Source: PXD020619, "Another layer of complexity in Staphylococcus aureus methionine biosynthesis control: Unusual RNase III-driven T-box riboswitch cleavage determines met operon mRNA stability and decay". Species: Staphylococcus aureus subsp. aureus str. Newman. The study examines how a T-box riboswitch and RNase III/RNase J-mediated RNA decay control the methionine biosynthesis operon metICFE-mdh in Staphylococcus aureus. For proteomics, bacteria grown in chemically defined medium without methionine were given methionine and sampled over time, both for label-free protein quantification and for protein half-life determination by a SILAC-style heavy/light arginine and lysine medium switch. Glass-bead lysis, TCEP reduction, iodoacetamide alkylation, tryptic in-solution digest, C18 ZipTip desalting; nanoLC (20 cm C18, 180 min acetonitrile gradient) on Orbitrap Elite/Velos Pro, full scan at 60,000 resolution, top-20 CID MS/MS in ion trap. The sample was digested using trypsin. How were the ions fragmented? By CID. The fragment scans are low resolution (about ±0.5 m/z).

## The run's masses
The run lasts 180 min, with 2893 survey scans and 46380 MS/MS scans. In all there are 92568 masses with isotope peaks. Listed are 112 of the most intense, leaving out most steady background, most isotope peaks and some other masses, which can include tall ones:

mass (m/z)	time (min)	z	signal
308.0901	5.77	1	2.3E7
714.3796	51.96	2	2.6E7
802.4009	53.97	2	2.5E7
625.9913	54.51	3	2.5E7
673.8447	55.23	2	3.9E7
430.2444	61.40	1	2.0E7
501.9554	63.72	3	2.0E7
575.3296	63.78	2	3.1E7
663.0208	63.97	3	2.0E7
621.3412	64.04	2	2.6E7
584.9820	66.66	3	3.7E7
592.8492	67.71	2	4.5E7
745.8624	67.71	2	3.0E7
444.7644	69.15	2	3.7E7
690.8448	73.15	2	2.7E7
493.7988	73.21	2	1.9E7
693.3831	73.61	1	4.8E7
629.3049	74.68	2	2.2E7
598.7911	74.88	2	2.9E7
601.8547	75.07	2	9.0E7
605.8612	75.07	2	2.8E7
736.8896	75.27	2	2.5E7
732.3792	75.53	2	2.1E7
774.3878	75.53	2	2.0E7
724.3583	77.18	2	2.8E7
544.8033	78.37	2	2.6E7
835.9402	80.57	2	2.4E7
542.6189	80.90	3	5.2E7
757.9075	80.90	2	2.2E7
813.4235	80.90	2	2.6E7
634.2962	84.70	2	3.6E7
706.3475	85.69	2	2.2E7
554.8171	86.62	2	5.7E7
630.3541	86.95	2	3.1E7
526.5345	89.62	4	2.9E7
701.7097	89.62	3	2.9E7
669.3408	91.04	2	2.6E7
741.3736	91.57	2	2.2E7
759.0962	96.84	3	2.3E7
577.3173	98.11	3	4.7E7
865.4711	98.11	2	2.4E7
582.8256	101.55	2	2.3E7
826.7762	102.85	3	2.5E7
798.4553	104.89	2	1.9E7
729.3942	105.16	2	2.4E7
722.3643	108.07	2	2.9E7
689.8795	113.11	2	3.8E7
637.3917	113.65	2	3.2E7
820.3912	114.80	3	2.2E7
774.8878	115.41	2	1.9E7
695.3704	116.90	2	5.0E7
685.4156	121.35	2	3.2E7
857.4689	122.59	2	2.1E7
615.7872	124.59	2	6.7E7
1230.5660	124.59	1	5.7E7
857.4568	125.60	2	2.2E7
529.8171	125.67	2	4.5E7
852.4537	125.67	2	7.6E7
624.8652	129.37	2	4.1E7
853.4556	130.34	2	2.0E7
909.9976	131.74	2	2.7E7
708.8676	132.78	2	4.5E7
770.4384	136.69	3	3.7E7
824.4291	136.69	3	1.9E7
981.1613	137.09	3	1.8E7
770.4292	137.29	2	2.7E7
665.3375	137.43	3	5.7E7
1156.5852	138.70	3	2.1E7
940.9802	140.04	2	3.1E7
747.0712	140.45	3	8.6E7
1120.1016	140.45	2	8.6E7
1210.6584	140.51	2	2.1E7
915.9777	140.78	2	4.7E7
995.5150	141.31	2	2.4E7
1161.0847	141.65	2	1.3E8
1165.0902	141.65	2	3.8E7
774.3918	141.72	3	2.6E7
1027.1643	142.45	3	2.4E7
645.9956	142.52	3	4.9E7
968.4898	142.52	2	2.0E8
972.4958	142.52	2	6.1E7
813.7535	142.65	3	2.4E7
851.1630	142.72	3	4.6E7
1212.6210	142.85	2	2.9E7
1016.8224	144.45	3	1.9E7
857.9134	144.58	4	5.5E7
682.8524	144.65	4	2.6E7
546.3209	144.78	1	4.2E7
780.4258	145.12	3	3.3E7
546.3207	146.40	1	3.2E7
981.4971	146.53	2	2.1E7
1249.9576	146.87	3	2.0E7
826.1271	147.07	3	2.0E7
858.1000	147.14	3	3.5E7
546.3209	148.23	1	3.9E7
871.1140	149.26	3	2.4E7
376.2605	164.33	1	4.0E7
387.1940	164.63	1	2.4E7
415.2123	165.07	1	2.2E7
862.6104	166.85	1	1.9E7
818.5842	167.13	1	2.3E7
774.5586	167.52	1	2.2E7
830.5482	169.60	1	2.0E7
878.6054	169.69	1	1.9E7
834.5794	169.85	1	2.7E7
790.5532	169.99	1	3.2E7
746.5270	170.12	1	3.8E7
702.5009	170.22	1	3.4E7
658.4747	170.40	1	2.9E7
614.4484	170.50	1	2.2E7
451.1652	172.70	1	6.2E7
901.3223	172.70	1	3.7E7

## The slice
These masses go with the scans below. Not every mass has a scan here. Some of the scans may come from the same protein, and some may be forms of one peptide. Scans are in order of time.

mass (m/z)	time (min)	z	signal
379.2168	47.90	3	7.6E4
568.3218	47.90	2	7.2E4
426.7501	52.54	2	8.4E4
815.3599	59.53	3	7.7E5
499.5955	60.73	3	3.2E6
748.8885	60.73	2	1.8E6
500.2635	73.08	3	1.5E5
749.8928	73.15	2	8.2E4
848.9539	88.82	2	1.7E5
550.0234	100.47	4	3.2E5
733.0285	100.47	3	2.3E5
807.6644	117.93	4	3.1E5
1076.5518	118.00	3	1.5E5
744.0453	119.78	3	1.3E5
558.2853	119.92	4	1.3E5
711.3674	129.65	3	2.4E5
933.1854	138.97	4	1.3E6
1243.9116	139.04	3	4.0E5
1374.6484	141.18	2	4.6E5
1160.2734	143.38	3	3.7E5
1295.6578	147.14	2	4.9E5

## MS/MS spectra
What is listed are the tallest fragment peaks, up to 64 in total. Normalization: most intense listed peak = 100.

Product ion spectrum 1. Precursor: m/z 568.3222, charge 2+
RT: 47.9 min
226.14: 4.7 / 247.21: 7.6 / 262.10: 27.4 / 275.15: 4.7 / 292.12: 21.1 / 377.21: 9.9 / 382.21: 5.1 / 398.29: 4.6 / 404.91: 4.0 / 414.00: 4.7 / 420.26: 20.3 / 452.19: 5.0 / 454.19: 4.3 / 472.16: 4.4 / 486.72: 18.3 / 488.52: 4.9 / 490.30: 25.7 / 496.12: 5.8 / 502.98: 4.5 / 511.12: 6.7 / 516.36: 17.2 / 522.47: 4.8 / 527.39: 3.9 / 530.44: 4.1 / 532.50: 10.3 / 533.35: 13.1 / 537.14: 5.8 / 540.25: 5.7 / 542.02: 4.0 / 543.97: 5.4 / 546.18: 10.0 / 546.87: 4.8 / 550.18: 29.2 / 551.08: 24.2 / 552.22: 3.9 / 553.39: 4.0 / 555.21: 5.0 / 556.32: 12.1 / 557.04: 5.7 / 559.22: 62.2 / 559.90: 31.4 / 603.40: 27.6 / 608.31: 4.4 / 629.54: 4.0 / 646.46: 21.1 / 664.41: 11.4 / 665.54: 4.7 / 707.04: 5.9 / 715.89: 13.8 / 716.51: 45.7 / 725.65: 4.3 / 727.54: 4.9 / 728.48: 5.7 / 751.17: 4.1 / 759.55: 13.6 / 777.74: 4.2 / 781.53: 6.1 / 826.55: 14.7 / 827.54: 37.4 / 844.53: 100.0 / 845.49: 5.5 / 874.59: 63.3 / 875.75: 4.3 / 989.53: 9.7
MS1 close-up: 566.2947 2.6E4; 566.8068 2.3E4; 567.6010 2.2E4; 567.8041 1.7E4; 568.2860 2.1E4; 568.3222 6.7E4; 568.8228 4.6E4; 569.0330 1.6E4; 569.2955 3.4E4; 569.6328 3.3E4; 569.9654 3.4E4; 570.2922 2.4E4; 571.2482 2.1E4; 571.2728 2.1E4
Leading candidate: YKQLILDDK
Conf.: 0.99
From: UPF0355 protein SAV0387 (SAV0387, Q99WJ2)
Identified fragments: y2 at 262.10, y3 at 377.21, y4 at 490.30, y5 at 603.40, y6 at 716.51, y7 at 844.53, b2 at 292.12, b3 at 420.26, b4 at 533.35, b5 at 646.46, b6 at 759.55, b7 at 874.59, b8 at 989.53, y7-18 at 826.55, y7-17 at 827.54, b2-17 at 275.15, b4-17 at 516.36, p-18^2+ at 559.22, y7 13C at 845.49, b7 13C at 875.75

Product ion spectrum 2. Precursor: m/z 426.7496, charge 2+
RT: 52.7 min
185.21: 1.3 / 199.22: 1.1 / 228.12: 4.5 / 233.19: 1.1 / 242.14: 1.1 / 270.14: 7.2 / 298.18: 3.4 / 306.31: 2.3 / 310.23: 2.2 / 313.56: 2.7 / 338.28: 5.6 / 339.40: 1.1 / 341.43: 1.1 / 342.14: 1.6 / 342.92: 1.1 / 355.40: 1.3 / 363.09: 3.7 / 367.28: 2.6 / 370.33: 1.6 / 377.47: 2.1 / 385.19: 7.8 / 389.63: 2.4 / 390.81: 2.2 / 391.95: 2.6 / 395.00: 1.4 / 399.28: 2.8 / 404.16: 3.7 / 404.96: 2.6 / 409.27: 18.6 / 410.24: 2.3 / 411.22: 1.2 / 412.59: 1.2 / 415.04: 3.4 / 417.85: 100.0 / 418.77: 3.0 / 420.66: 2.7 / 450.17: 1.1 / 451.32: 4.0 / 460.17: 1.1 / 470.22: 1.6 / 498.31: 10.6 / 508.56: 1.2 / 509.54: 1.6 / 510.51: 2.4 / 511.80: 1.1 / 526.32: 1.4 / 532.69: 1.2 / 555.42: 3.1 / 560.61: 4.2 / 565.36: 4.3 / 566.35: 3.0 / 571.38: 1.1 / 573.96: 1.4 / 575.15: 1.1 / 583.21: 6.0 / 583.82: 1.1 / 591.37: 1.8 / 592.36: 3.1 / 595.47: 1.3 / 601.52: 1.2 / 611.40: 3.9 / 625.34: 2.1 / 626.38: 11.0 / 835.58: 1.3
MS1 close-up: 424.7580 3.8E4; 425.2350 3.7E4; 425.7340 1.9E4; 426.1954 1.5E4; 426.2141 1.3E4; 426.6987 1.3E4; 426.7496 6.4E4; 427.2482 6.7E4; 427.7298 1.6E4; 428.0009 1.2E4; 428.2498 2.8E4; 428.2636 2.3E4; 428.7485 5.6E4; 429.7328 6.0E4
Leading candidate: QLILDDK[Label:13C(6)15N(2)]
Conf.: 0.99
From: UPF0355 protein SAV0387 (SAV0387, Q99WJ2)
Identified fragments: y2 at 270.14, y3 at 385.19, y4 at 498.31, y5 at 611.40, y5^2+ at 306.31, b5 at 583.21, b3-17 at 338.28, b4-17 at 451.32, b5-18 at 565.36, p-18^2+ at 417.85

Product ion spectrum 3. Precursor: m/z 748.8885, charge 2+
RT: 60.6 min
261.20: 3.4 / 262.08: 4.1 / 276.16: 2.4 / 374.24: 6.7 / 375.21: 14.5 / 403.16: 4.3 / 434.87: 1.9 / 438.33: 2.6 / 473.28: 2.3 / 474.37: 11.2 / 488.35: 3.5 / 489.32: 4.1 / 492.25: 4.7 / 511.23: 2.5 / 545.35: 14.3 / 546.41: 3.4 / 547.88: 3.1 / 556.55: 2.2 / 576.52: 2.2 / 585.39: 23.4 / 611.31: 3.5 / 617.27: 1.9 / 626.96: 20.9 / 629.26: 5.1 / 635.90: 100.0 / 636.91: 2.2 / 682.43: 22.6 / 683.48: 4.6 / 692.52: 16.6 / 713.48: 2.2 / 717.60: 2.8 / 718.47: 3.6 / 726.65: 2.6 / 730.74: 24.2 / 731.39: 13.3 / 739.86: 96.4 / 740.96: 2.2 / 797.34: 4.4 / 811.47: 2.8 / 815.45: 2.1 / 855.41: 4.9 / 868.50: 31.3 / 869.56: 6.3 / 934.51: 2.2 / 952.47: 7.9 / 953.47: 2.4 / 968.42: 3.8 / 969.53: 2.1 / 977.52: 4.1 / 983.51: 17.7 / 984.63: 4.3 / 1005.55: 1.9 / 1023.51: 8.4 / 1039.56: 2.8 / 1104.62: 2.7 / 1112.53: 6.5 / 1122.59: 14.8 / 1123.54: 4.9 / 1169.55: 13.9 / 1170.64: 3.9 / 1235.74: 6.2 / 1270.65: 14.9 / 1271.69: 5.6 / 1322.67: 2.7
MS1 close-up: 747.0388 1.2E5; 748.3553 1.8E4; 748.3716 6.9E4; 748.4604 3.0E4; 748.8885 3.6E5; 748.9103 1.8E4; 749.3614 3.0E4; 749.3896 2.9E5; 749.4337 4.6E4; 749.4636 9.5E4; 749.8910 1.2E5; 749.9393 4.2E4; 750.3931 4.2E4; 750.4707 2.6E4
Leading candidate: LLTGEDGEHAVLSR
Conf.: 0.99
From: UPF0355 protein SAV0387 (SAV0387, Q99WJ2)
Identified fragments: y2 at 262.08, y3 at 375.21, y4 at 474.37, y5 at 545.35, y6 at 682.43, y7 at 811.47, y8 at 868.50, y9 at 983.51, y9^2+ at 492.25, y10 at 1112.53, y11 at 1169.55, y11^2+ at 585.39, y12 at 1270.65, y12^2+ at 635.90, y13^2+ at 692.52, b6 at 629.26, b8 at 815.45, b9 at 952.47, b10 at 1023.51, b11 at 1122.59, b12 at 1235.74, b13 at 1322.67, y12-18^2+ at 626.96, b6-18 at 611.31, b8-18 at 797.34, b9-18 at 934.51, b10-18 at 1005.55, b11-18 at 1104.62, p-18^2+ at 739.86, y5 13C at 546.41, y6 13C at 683.48, y8 13C at 869.56, b9 13C at 953.47, y9 13C at 984.63, b11 13C at 1123.54, y11 13C at 1170.64, y12 13C at 1271.69

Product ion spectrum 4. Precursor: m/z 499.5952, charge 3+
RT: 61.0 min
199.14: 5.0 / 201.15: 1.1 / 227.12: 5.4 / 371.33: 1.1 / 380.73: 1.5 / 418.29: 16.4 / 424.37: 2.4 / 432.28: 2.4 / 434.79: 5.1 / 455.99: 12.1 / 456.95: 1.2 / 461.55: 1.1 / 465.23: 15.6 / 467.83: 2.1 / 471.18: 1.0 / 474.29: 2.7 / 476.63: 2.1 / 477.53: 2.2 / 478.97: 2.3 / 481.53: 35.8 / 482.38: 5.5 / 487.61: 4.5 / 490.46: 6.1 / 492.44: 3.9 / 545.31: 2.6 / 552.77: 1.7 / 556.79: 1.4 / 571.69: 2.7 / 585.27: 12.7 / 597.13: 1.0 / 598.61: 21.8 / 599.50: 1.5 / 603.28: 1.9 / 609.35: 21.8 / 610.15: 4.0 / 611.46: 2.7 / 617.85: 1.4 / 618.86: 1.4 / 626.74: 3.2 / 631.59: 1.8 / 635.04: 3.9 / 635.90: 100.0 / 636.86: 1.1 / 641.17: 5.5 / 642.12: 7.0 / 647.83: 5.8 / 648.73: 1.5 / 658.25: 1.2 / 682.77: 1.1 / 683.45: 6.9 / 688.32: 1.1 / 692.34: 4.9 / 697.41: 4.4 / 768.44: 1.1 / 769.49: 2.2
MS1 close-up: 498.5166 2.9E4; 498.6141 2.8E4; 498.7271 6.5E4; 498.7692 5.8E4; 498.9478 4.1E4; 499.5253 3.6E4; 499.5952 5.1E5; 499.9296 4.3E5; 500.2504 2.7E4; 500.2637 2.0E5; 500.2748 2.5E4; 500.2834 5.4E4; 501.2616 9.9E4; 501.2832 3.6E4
Same neutral mass as scan 3, in a different charge state and at about the same time. Shared peaks include scan 3's y4, y5, y9^2+, y11^2+, y12^2+ and y13^2+.
Leading candidate: LLTGEDGEHAVLSR
Conf.: 0.99
From: UPF0355 protein SAV0387 (SAV0387, Q99WJ2)
Identified fragments: y4 at 474.29, y5 at 545.31, y8^2+ at 434.79, y9^2+ at 492.44, y11^2+ at 585.27, y12^2+ at 635.90, y13^2+ at 692.34, b2 at 227.12, y12-18^3+ at 418.29, b12-18^2+ at 609.35, a2 at 199.14

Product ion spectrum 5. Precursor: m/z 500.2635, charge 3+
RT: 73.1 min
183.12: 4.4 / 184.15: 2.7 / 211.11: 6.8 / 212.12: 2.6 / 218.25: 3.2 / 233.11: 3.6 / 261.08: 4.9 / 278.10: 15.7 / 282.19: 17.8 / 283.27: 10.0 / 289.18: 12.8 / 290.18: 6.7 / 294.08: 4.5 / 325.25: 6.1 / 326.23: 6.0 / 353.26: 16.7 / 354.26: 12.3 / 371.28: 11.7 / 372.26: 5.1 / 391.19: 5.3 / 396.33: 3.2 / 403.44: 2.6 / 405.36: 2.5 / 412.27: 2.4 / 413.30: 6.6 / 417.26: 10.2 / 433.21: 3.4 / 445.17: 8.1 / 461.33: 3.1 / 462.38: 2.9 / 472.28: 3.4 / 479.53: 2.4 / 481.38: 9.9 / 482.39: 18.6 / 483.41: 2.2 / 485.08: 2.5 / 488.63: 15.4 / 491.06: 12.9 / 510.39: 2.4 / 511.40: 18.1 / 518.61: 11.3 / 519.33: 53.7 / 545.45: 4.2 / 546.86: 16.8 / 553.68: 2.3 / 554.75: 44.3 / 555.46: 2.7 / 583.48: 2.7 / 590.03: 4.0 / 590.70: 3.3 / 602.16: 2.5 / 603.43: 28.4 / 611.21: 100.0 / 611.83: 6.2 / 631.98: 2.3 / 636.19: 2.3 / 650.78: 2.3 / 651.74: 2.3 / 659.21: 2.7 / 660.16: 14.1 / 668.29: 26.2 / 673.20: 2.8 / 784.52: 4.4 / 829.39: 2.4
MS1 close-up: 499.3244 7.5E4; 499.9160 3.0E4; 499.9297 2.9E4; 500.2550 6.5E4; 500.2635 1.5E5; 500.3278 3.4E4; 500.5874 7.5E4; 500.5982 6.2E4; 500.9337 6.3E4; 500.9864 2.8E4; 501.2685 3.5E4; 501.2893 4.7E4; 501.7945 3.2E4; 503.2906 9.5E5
Leading candidate: YNLAPDELEK[Label:13C(6)15N(2)]YK[Label:13C(6)15N(2)]
Conf.: 0.99
From: UPF0355 protein SAV0387 (SAV0387, Q99WJ2)
Identified fragments: y4 at 583.48, y6^2+ at 413.30, y8^2+ at 519.33, y9^2+ at 554.75, y10^2+ at 611.21, y11^2+ at 668.29, b2 at 278.10, b3 at 391.19, b4-17 at 445.17

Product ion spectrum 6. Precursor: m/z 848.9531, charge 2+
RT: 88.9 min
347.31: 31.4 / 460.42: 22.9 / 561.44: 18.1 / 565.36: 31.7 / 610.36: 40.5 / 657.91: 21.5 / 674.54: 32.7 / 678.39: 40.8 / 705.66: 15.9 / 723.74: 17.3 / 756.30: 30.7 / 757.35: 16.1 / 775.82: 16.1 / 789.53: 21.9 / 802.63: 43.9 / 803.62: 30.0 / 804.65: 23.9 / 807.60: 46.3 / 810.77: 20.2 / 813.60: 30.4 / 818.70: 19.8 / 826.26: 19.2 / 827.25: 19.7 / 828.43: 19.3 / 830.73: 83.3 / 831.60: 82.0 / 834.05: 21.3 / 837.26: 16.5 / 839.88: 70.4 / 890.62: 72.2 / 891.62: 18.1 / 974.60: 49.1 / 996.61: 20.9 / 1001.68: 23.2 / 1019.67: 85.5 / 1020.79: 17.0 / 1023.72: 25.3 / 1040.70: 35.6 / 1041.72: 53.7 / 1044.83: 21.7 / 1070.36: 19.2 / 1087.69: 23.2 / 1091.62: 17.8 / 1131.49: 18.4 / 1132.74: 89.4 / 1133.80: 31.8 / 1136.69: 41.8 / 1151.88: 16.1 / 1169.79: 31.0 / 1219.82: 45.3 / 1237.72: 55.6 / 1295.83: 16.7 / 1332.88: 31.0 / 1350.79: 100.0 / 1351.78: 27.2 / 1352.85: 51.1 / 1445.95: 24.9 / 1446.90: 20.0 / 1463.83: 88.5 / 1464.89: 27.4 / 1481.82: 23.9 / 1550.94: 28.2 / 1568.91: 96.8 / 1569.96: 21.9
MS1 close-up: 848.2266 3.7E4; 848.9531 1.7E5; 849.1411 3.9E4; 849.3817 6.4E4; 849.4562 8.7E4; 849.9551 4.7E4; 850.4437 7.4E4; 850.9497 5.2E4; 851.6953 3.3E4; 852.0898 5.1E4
Leading candidate: KSEGYLESELTIISK
Conf.: 0.99
From: UPF0355 protein SAV0387 (SAV0387, Q99WJ2)
Identified fragments: y3 at 347.31, y4 at 460.42, y5 at 561.44, y6 at 674.54, y7 at 803.62, y8 at 890.62, y9 at 1019.67, y10 at 1132.74, y11 at 1295.83, y12 at 1352.85, y13 at 1481.82, y14 at 1568.91, b5 at 565.36, b6 at 678.39, b7 at 807.60, b10 at 1136.69, b11 at 1237.72, b12 at 1350.79, b13 at 1463.83, b14 at 1550.94, y9-18 at 1001.68, b7-18 at 789.53, p-18^2+ at 839.88, y8 13C at 891.62, y9 13C at 1020.79, y10 13C at 1133.80, b12 13C at 1351.78, y14 13C at 1569.96

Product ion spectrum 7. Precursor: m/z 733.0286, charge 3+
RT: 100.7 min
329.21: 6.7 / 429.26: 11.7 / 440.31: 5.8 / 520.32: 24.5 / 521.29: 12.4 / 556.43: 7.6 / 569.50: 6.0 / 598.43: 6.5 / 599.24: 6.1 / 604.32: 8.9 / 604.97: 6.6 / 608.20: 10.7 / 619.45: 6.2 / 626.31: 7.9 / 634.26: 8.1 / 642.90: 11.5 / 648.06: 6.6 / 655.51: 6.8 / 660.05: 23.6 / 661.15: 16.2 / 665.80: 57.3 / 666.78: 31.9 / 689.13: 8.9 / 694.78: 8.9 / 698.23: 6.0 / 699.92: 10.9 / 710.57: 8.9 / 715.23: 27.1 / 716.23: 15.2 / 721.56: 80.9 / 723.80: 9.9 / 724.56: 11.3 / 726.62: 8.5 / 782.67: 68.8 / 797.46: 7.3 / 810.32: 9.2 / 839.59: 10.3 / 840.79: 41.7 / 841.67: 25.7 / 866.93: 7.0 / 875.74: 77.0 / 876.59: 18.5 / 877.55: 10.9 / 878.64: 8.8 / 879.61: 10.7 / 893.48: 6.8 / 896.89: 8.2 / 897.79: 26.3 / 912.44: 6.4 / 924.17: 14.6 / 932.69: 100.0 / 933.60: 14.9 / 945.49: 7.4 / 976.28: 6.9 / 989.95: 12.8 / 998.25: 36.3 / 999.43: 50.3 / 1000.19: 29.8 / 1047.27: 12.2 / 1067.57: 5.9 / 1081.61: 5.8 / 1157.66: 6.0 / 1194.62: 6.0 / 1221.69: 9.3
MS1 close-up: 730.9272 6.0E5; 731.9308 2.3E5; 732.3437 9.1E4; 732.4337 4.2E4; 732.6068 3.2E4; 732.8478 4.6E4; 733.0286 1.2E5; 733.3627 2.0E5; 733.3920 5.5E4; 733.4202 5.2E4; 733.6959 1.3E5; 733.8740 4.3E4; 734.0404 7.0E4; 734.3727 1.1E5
Leading candidate: DSMNWNEITQGIEHIPGKK
Conf.: 0.90
From: Putative lipid kinase NWMN_0695 (NWMN_0695, A6QF35) (or a close relative)
Identified fragments: y4 at 429.26, y11^2+ at 604.32, y14^2+ at 782.67, y15^2+ at 875.74, y16^2+ at 932.69, y17^2+ at 998.25, y17^3+ at 665.80, b5 at 634.26

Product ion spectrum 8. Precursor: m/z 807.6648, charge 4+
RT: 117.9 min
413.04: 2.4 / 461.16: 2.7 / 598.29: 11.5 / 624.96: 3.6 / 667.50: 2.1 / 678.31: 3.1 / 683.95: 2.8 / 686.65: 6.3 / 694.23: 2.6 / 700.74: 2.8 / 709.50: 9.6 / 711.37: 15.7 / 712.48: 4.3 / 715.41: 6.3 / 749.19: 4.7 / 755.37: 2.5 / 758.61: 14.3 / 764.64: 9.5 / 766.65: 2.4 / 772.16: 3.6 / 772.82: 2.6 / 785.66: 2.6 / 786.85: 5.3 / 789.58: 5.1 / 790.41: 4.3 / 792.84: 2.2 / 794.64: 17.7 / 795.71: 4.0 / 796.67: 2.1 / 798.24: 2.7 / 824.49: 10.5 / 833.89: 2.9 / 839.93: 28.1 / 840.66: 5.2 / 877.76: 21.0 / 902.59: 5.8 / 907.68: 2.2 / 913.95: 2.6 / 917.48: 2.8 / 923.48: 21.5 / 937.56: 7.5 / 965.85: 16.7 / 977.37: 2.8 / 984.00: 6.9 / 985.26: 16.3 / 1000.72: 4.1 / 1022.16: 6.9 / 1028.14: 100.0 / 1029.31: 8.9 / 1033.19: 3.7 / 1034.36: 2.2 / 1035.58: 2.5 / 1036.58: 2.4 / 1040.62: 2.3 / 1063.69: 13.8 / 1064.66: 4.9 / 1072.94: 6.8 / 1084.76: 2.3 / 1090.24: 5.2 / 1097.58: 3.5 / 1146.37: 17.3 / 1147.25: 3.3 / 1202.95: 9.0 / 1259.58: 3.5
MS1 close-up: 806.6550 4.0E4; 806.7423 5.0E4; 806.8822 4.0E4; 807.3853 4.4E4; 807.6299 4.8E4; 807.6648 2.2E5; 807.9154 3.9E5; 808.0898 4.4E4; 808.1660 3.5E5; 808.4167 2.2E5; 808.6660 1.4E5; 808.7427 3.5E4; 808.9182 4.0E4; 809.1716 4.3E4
Leading candidate: KLEHQDRIDIPELPEDAGSFLIIHQGEQ
Conf.: 0.99
From: RNA binding protein involved in ribosome maturation (rapA, A0A7I0YLW8)
Identified fragments: y4 at 461.16, y5 at 598.29, y6 at 711.37, y7 at 824.49, y8 at 937.56, y9 at 1084.76, b13^2+ at 794.64, b17^2+ at 1000.72, b20^2+ at 1146.37, b20^3+ at 764.64, b21^2+ at 1202.95, b22^3+ at 839.93, b24^3+ at 923.48, b25^3+ at 965.85, b26^3+ at 985.26, b27^3+ at 1028.14, b19-18^2+ at 1063.69, y16^2+ or b23^3+ at 877.76, y6 13C at 712.48

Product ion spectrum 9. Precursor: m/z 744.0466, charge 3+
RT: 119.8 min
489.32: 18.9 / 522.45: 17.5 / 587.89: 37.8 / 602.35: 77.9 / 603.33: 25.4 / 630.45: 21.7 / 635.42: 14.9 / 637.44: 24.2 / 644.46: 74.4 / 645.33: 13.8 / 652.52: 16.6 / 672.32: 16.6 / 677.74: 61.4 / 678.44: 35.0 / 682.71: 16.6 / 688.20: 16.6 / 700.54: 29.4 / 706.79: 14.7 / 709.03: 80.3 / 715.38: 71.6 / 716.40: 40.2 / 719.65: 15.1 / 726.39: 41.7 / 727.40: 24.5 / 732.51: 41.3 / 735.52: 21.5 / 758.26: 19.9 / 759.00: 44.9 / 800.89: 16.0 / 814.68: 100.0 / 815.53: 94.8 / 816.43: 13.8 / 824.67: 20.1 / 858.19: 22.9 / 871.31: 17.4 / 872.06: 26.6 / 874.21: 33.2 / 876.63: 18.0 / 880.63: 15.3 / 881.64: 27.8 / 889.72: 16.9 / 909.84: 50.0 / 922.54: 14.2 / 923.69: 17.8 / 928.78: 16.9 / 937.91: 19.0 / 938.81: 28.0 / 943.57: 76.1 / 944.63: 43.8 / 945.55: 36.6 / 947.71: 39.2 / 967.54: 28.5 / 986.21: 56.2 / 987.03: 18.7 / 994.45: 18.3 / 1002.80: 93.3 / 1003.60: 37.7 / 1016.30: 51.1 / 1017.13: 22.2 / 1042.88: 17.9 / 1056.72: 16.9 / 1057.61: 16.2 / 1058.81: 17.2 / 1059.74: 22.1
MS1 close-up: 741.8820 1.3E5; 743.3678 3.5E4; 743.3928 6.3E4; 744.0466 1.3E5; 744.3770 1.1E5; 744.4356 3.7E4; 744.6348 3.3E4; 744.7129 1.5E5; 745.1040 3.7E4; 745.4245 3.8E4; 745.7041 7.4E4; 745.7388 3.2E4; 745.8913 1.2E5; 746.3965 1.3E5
Leading candidate: AQHFNSKDDMIEVLINDLK
Conf.: 0.99
From: UDP-N-acetylmuramoyl-tripeptide--D-alanyl-D-alanine ligase (murF, A0A0H3KHX6)
Identified fragments: y4 at 489.32, y5 at 602.35, y6 at 715.38, y7 at 814.68, y8 at 943.57, y9 at 1056.72, y15^2+ at 874.21, y16^2+ at 947.71, y17^2+ at 1016.30, b9^2+ at 522.45, b10^2+ at 587.89, b11^2+ at 644.46, b12^2+ at 709.03, b13^2+ at 758.26, b16^2+ at 928.78, b17^2+ at 986.21, y5 13C at 603.33, y6 13C at 716.40, y8 13C at 944.63

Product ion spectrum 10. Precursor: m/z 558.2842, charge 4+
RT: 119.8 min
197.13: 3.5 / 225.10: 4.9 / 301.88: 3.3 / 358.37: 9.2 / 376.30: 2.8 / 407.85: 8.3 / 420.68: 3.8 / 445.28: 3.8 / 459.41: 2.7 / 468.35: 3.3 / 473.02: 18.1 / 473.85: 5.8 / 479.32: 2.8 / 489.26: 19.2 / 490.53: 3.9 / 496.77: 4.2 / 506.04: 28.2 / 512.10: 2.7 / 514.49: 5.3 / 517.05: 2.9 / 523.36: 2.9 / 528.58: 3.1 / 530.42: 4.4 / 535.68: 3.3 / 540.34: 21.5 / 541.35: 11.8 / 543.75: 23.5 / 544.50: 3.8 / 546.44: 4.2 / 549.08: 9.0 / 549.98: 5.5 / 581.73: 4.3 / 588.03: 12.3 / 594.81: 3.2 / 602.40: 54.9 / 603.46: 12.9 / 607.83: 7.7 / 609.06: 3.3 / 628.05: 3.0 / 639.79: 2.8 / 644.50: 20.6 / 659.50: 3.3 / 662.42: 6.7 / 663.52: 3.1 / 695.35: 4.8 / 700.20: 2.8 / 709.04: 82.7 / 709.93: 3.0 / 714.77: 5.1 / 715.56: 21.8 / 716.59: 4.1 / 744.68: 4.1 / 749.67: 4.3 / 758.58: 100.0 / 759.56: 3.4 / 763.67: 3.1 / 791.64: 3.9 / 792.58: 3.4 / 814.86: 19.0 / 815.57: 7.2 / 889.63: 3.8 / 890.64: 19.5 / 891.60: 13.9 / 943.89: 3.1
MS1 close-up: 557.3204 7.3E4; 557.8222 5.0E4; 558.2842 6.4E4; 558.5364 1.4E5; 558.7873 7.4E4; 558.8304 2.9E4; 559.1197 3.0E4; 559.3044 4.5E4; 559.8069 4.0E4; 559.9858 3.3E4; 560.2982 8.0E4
Same neutral mass as scan 9, in a different charge state and at about the same time. Shared peaks include scan 9's b10^2+, b11^2+, b12^2+, b13^2+, y4, y5 and y6.
Leading candidate: AQHFNSKDDMIEVLINDLK
Conf.: 0.99
From: UDP-N-acetylmuramoyl-tripeptide--D-alanyl-D-alanine ligase (murF, A0A0H3KHX6)
Identified fragments: y4 at 489.26, y5 at 602.40, y6 at 715.56, b10^2+ at 588.03, b11^2+ at 644.50, b12^2+ at 709.04, b13^2+ at 758.58, b13^3+ at 506.04, b14^3+ at 543.75, y6^2+ or y3-17 at 358.37, b14^2+ or y7 at 814.86, y5 13C at 603.46, y6 13C at 716.59

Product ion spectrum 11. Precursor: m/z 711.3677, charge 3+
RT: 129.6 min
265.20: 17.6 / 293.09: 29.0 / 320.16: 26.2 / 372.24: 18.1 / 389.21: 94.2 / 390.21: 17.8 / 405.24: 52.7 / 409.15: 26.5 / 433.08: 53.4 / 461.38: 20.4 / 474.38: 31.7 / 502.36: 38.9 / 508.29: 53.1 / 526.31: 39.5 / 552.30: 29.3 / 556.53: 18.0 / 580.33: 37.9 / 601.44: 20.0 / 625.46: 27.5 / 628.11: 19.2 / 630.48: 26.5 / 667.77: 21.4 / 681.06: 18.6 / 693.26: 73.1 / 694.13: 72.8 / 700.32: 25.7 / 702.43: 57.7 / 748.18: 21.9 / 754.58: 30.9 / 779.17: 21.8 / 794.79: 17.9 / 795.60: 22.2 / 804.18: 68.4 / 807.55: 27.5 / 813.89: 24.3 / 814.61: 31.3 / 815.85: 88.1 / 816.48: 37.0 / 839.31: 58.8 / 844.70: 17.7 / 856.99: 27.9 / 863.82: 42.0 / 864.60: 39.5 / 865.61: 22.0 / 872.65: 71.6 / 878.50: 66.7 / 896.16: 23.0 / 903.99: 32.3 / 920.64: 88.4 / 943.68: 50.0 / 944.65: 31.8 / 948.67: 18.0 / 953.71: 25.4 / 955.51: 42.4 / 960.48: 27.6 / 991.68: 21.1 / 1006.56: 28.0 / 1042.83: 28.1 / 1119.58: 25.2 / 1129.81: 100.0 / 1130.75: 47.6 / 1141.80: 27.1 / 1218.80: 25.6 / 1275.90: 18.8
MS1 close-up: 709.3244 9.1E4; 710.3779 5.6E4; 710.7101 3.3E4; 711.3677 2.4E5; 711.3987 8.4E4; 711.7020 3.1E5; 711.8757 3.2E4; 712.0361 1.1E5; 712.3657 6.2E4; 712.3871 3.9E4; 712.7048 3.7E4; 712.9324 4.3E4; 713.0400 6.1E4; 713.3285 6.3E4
Leading candidate: [Delta:H(2)C(2)]-ADITVVNDTGELYNVINQK
Conf.: 0.85
From: UPF0355 protein SAV0387 (SAV0387, Q99WJ2)
Identified fragments: y3 at 389.21, y4 at 502.36, y5 at 601.44, y7 at 878.50, y8 at 991.68, y13^2+ at 754.58, y14^2+ at 804.18, y16^2+ at 903.99, y17^2+ at 960.48, b5 at 526.31, b6 at 625.46, b9 at 955.51, b12^2+ at 628.11, b15^2+ at 815.85, b16^2+ at 872.65, y3-17 at 372.24, b4-18 at 409.15, b5-18 at 508.29, b13-18^2+ at 700.32, b17-18^2+ at 920.64, y3 13C at 390.21

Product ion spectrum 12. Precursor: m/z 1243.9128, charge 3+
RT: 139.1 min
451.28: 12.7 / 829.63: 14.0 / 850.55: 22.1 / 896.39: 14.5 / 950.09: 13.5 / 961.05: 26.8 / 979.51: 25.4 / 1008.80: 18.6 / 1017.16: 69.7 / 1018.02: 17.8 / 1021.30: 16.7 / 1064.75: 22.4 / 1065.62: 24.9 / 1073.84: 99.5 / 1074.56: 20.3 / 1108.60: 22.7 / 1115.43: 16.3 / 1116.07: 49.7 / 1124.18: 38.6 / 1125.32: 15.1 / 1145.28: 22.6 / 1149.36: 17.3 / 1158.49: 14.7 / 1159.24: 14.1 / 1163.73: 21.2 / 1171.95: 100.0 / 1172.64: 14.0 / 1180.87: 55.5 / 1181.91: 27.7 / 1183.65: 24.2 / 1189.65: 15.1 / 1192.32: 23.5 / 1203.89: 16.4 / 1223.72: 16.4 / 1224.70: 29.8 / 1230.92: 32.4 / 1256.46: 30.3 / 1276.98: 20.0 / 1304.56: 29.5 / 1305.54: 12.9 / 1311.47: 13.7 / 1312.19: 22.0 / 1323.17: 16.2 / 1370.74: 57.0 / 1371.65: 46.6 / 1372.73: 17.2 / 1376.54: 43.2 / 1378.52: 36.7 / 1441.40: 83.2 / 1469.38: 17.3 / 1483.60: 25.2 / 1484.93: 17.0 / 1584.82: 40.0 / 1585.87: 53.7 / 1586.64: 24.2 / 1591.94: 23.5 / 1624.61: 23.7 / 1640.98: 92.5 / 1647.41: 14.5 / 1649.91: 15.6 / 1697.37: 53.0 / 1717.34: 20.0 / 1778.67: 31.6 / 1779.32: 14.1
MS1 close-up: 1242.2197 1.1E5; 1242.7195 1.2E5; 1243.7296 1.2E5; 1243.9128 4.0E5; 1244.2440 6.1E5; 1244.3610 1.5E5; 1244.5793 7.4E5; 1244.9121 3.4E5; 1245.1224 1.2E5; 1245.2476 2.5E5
Leading candidate: TEHNHDSQLEINNEEELLTLFDEEGNEVLYR
Conf.: 0.90
From: UPF0473 protein NWMN_1516 (NWMN_1516, A6QHF6)
Identified fragments: y3 at 451.28, y7 at 850.55, y8 at 979.51, y9 at 1108.60, y10 at 1223.72, y11 at 1370.74, y12 at 1483.60, y13 at 1584.82, y27^2+ at 1624.61, b11 at 1304.56, b17^2+ at 1017.16, b18^2+ at 1073.84, b19^2+ at 1124.18, b20^2+ at 1180.87, b22^2+ at 1311.47, b23^2+ at 1376.54, b25^2+ at 1469.38, b30^2+ at 1778.67, b18-18^2+ at 1064.75, b11 13C at 1305.54, y11 13C at 1371.65

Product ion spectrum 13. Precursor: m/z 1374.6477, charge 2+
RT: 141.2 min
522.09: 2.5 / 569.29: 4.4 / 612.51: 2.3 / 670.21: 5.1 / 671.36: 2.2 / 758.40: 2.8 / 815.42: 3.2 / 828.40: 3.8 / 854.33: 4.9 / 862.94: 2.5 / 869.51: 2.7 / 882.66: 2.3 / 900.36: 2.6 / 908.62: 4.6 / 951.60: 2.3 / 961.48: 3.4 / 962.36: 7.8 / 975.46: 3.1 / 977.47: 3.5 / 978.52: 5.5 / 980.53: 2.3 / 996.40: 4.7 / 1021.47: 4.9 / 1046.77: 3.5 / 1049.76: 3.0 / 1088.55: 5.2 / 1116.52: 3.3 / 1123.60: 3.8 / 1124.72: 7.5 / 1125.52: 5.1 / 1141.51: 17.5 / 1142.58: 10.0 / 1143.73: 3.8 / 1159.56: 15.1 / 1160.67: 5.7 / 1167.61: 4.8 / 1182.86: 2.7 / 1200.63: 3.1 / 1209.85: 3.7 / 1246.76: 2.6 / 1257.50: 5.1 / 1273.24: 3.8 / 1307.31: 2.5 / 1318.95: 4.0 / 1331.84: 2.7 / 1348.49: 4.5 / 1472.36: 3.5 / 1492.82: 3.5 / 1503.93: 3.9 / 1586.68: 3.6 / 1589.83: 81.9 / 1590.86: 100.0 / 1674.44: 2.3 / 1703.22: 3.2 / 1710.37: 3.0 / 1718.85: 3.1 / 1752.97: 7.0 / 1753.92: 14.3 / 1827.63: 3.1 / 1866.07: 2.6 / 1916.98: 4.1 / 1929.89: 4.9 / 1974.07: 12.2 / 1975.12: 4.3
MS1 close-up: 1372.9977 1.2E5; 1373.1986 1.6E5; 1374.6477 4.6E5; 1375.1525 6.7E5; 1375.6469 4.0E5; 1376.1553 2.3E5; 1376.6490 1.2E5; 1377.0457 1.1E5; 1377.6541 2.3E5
Leading candidate: ALFNASATGYYPPDLFMSYTEVYK
Conf.: 0.60
From: a variant or close relative of Epimerase family protein SAV0769 (SAV0769, Q99VK8), if the peptide is right
Identified fragments: y9 at 1167.61, y12 at 1492.82, y13 at 1589.83, y14 at 1752.97, b10 at 996.40, b11 at 1159.56, b8-18 at 758.40, b9-18 at 815.42, b10-18 at 978.52, b11-18 at 1141.51, b18-17 at 1929.89, b11 13C at 1160.67, y13 13C at 1590.86

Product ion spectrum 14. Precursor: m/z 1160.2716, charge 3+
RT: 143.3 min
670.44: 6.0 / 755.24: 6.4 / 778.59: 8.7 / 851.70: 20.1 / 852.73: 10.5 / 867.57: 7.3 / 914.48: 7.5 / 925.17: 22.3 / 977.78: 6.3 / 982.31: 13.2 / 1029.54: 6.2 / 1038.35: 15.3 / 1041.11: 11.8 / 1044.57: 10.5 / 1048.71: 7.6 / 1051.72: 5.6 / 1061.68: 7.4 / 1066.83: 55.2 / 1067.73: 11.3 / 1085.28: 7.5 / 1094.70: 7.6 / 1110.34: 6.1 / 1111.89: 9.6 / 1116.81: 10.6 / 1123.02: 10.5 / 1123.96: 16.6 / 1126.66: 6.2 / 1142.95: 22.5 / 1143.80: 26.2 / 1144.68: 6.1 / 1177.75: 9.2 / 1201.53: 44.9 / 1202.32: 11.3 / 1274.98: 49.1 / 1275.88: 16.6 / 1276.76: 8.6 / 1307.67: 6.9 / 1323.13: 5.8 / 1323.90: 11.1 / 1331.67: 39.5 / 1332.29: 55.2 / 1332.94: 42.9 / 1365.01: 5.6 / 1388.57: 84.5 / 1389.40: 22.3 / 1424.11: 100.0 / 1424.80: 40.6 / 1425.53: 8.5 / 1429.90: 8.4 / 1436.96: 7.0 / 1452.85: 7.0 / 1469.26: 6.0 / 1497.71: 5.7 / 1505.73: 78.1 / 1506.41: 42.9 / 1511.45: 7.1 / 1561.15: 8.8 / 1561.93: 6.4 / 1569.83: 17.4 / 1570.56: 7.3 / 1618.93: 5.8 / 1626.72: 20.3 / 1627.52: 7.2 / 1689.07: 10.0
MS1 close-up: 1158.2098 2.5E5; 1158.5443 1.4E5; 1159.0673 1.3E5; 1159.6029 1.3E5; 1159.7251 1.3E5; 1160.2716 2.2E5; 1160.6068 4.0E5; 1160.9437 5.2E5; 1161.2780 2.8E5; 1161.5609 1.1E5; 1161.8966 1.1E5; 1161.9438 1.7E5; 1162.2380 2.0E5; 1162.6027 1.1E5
Leading candidate: INNQYALNFVGLGLIVQNAENVQDGSKDIFGK
Conf.: 0.99
From: Putative lipid kinase NWMN_0695 (NWMN_0695, A6QF35) (or a close relative)
Identified fragments: y8 at 851.70, y10 at 1094.70, y12 at 1307.67, y17^2+ at 925.17, y19^2+ at 1038.35, y20^2+ at 1066.83, y23^2+ at 1201.53, y24^2+ at 1274.98, y25^2+ at 1331.67, y26^2+ at 1388.57, y27^2+ at 1424.11, y28^2+ at 1505.73, y30^2+ at 1626.72, b10 at 1177.75, b21^2+ at 1143.80, b8-17 at 914.48, b18-18^2+ at 977.78, y21^2+ or y31^3+ at 1123.02, y8 13C at 852.73

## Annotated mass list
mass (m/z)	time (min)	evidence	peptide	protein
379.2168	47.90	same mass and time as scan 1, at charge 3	YKQLILDDK	SAV0387
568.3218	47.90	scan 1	YKQLILDDK	SAV0387
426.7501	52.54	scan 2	QLILDDK[Label:13C(6)15N(2)]	SAV0387
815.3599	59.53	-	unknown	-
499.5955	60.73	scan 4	LLTGEDGEHAVLSR	SAV0387
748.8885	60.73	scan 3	LLTGEDGEHAVLSR	SAV0387
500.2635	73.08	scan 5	YNLAPDELEK[Label:13C(6)15N(2)]YK[Label:13C(6)15N(2)]	SAV0387
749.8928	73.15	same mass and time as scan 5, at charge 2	YNLAPDELEK[Label:13C(6)15N(2)]YK[Label:13C(6)15N(2)]	SAV0387
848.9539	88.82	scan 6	KSEGYLESELTIISK	SAV0387
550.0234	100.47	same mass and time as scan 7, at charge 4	DSMNWNEITQGIEHIPGKK	NWMN_0695 (or a close relative)
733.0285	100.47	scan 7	DSMNWNEITQGIEHIPGKK	NWMN_0695 (or a close relative)
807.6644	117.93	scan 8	KLEHQDRIDIPELPEDAGSFLIIHQGEQ	rapA
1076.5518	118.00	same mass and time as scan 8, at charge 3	KLEHQDRIDIPELPEDAGSFLIIHQGEQ	rapA
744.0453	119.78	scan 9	AQHFNSKDDMIEVLINDLK	murF
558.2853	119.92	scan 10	AQHFNSKDDMIEVLINDLK	murF
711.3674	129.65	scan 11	[Delta:H(2)C(2)]-ADITVVNDTGELYNVINQK	SAV0387
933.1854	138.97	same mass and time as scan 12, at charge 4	TEHNHDSQLEINNEEELLTLFDEEGNEVLYR	NWMN_1516
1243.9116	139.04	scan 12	TEHNHDSQLEINNEEELLTLFDEEGNEVLYR	NWMN_1516
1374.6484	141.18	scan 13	ALFNASATGYYPPDLFMSYTEVYK (uncertain)	a variant or close relative of SAV0769, if the peptide is right
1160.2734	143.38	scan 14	INNQYALNFVGLGLIVQNAENVQDGSKDIFGK	NWMN_0695 (or a close relative)
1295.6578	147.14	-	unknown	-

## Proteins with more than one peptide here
- Scans 1, 2, 3, 4, 5, 6 and 11: 6 peptides of UPF0355 protein SAV0387 (SAV0387, Q99WJ2). These scans cover residues 2-35 and 64-96 of its 135 residues.
- Scans 7 and 14: 2 peptides of Putative lipid kinase NWMN_0695 (NWMN_0695, A6QF35). These scans cover residues 135-166 and 247-265 of its 305 residues. Each could also come from a close relative.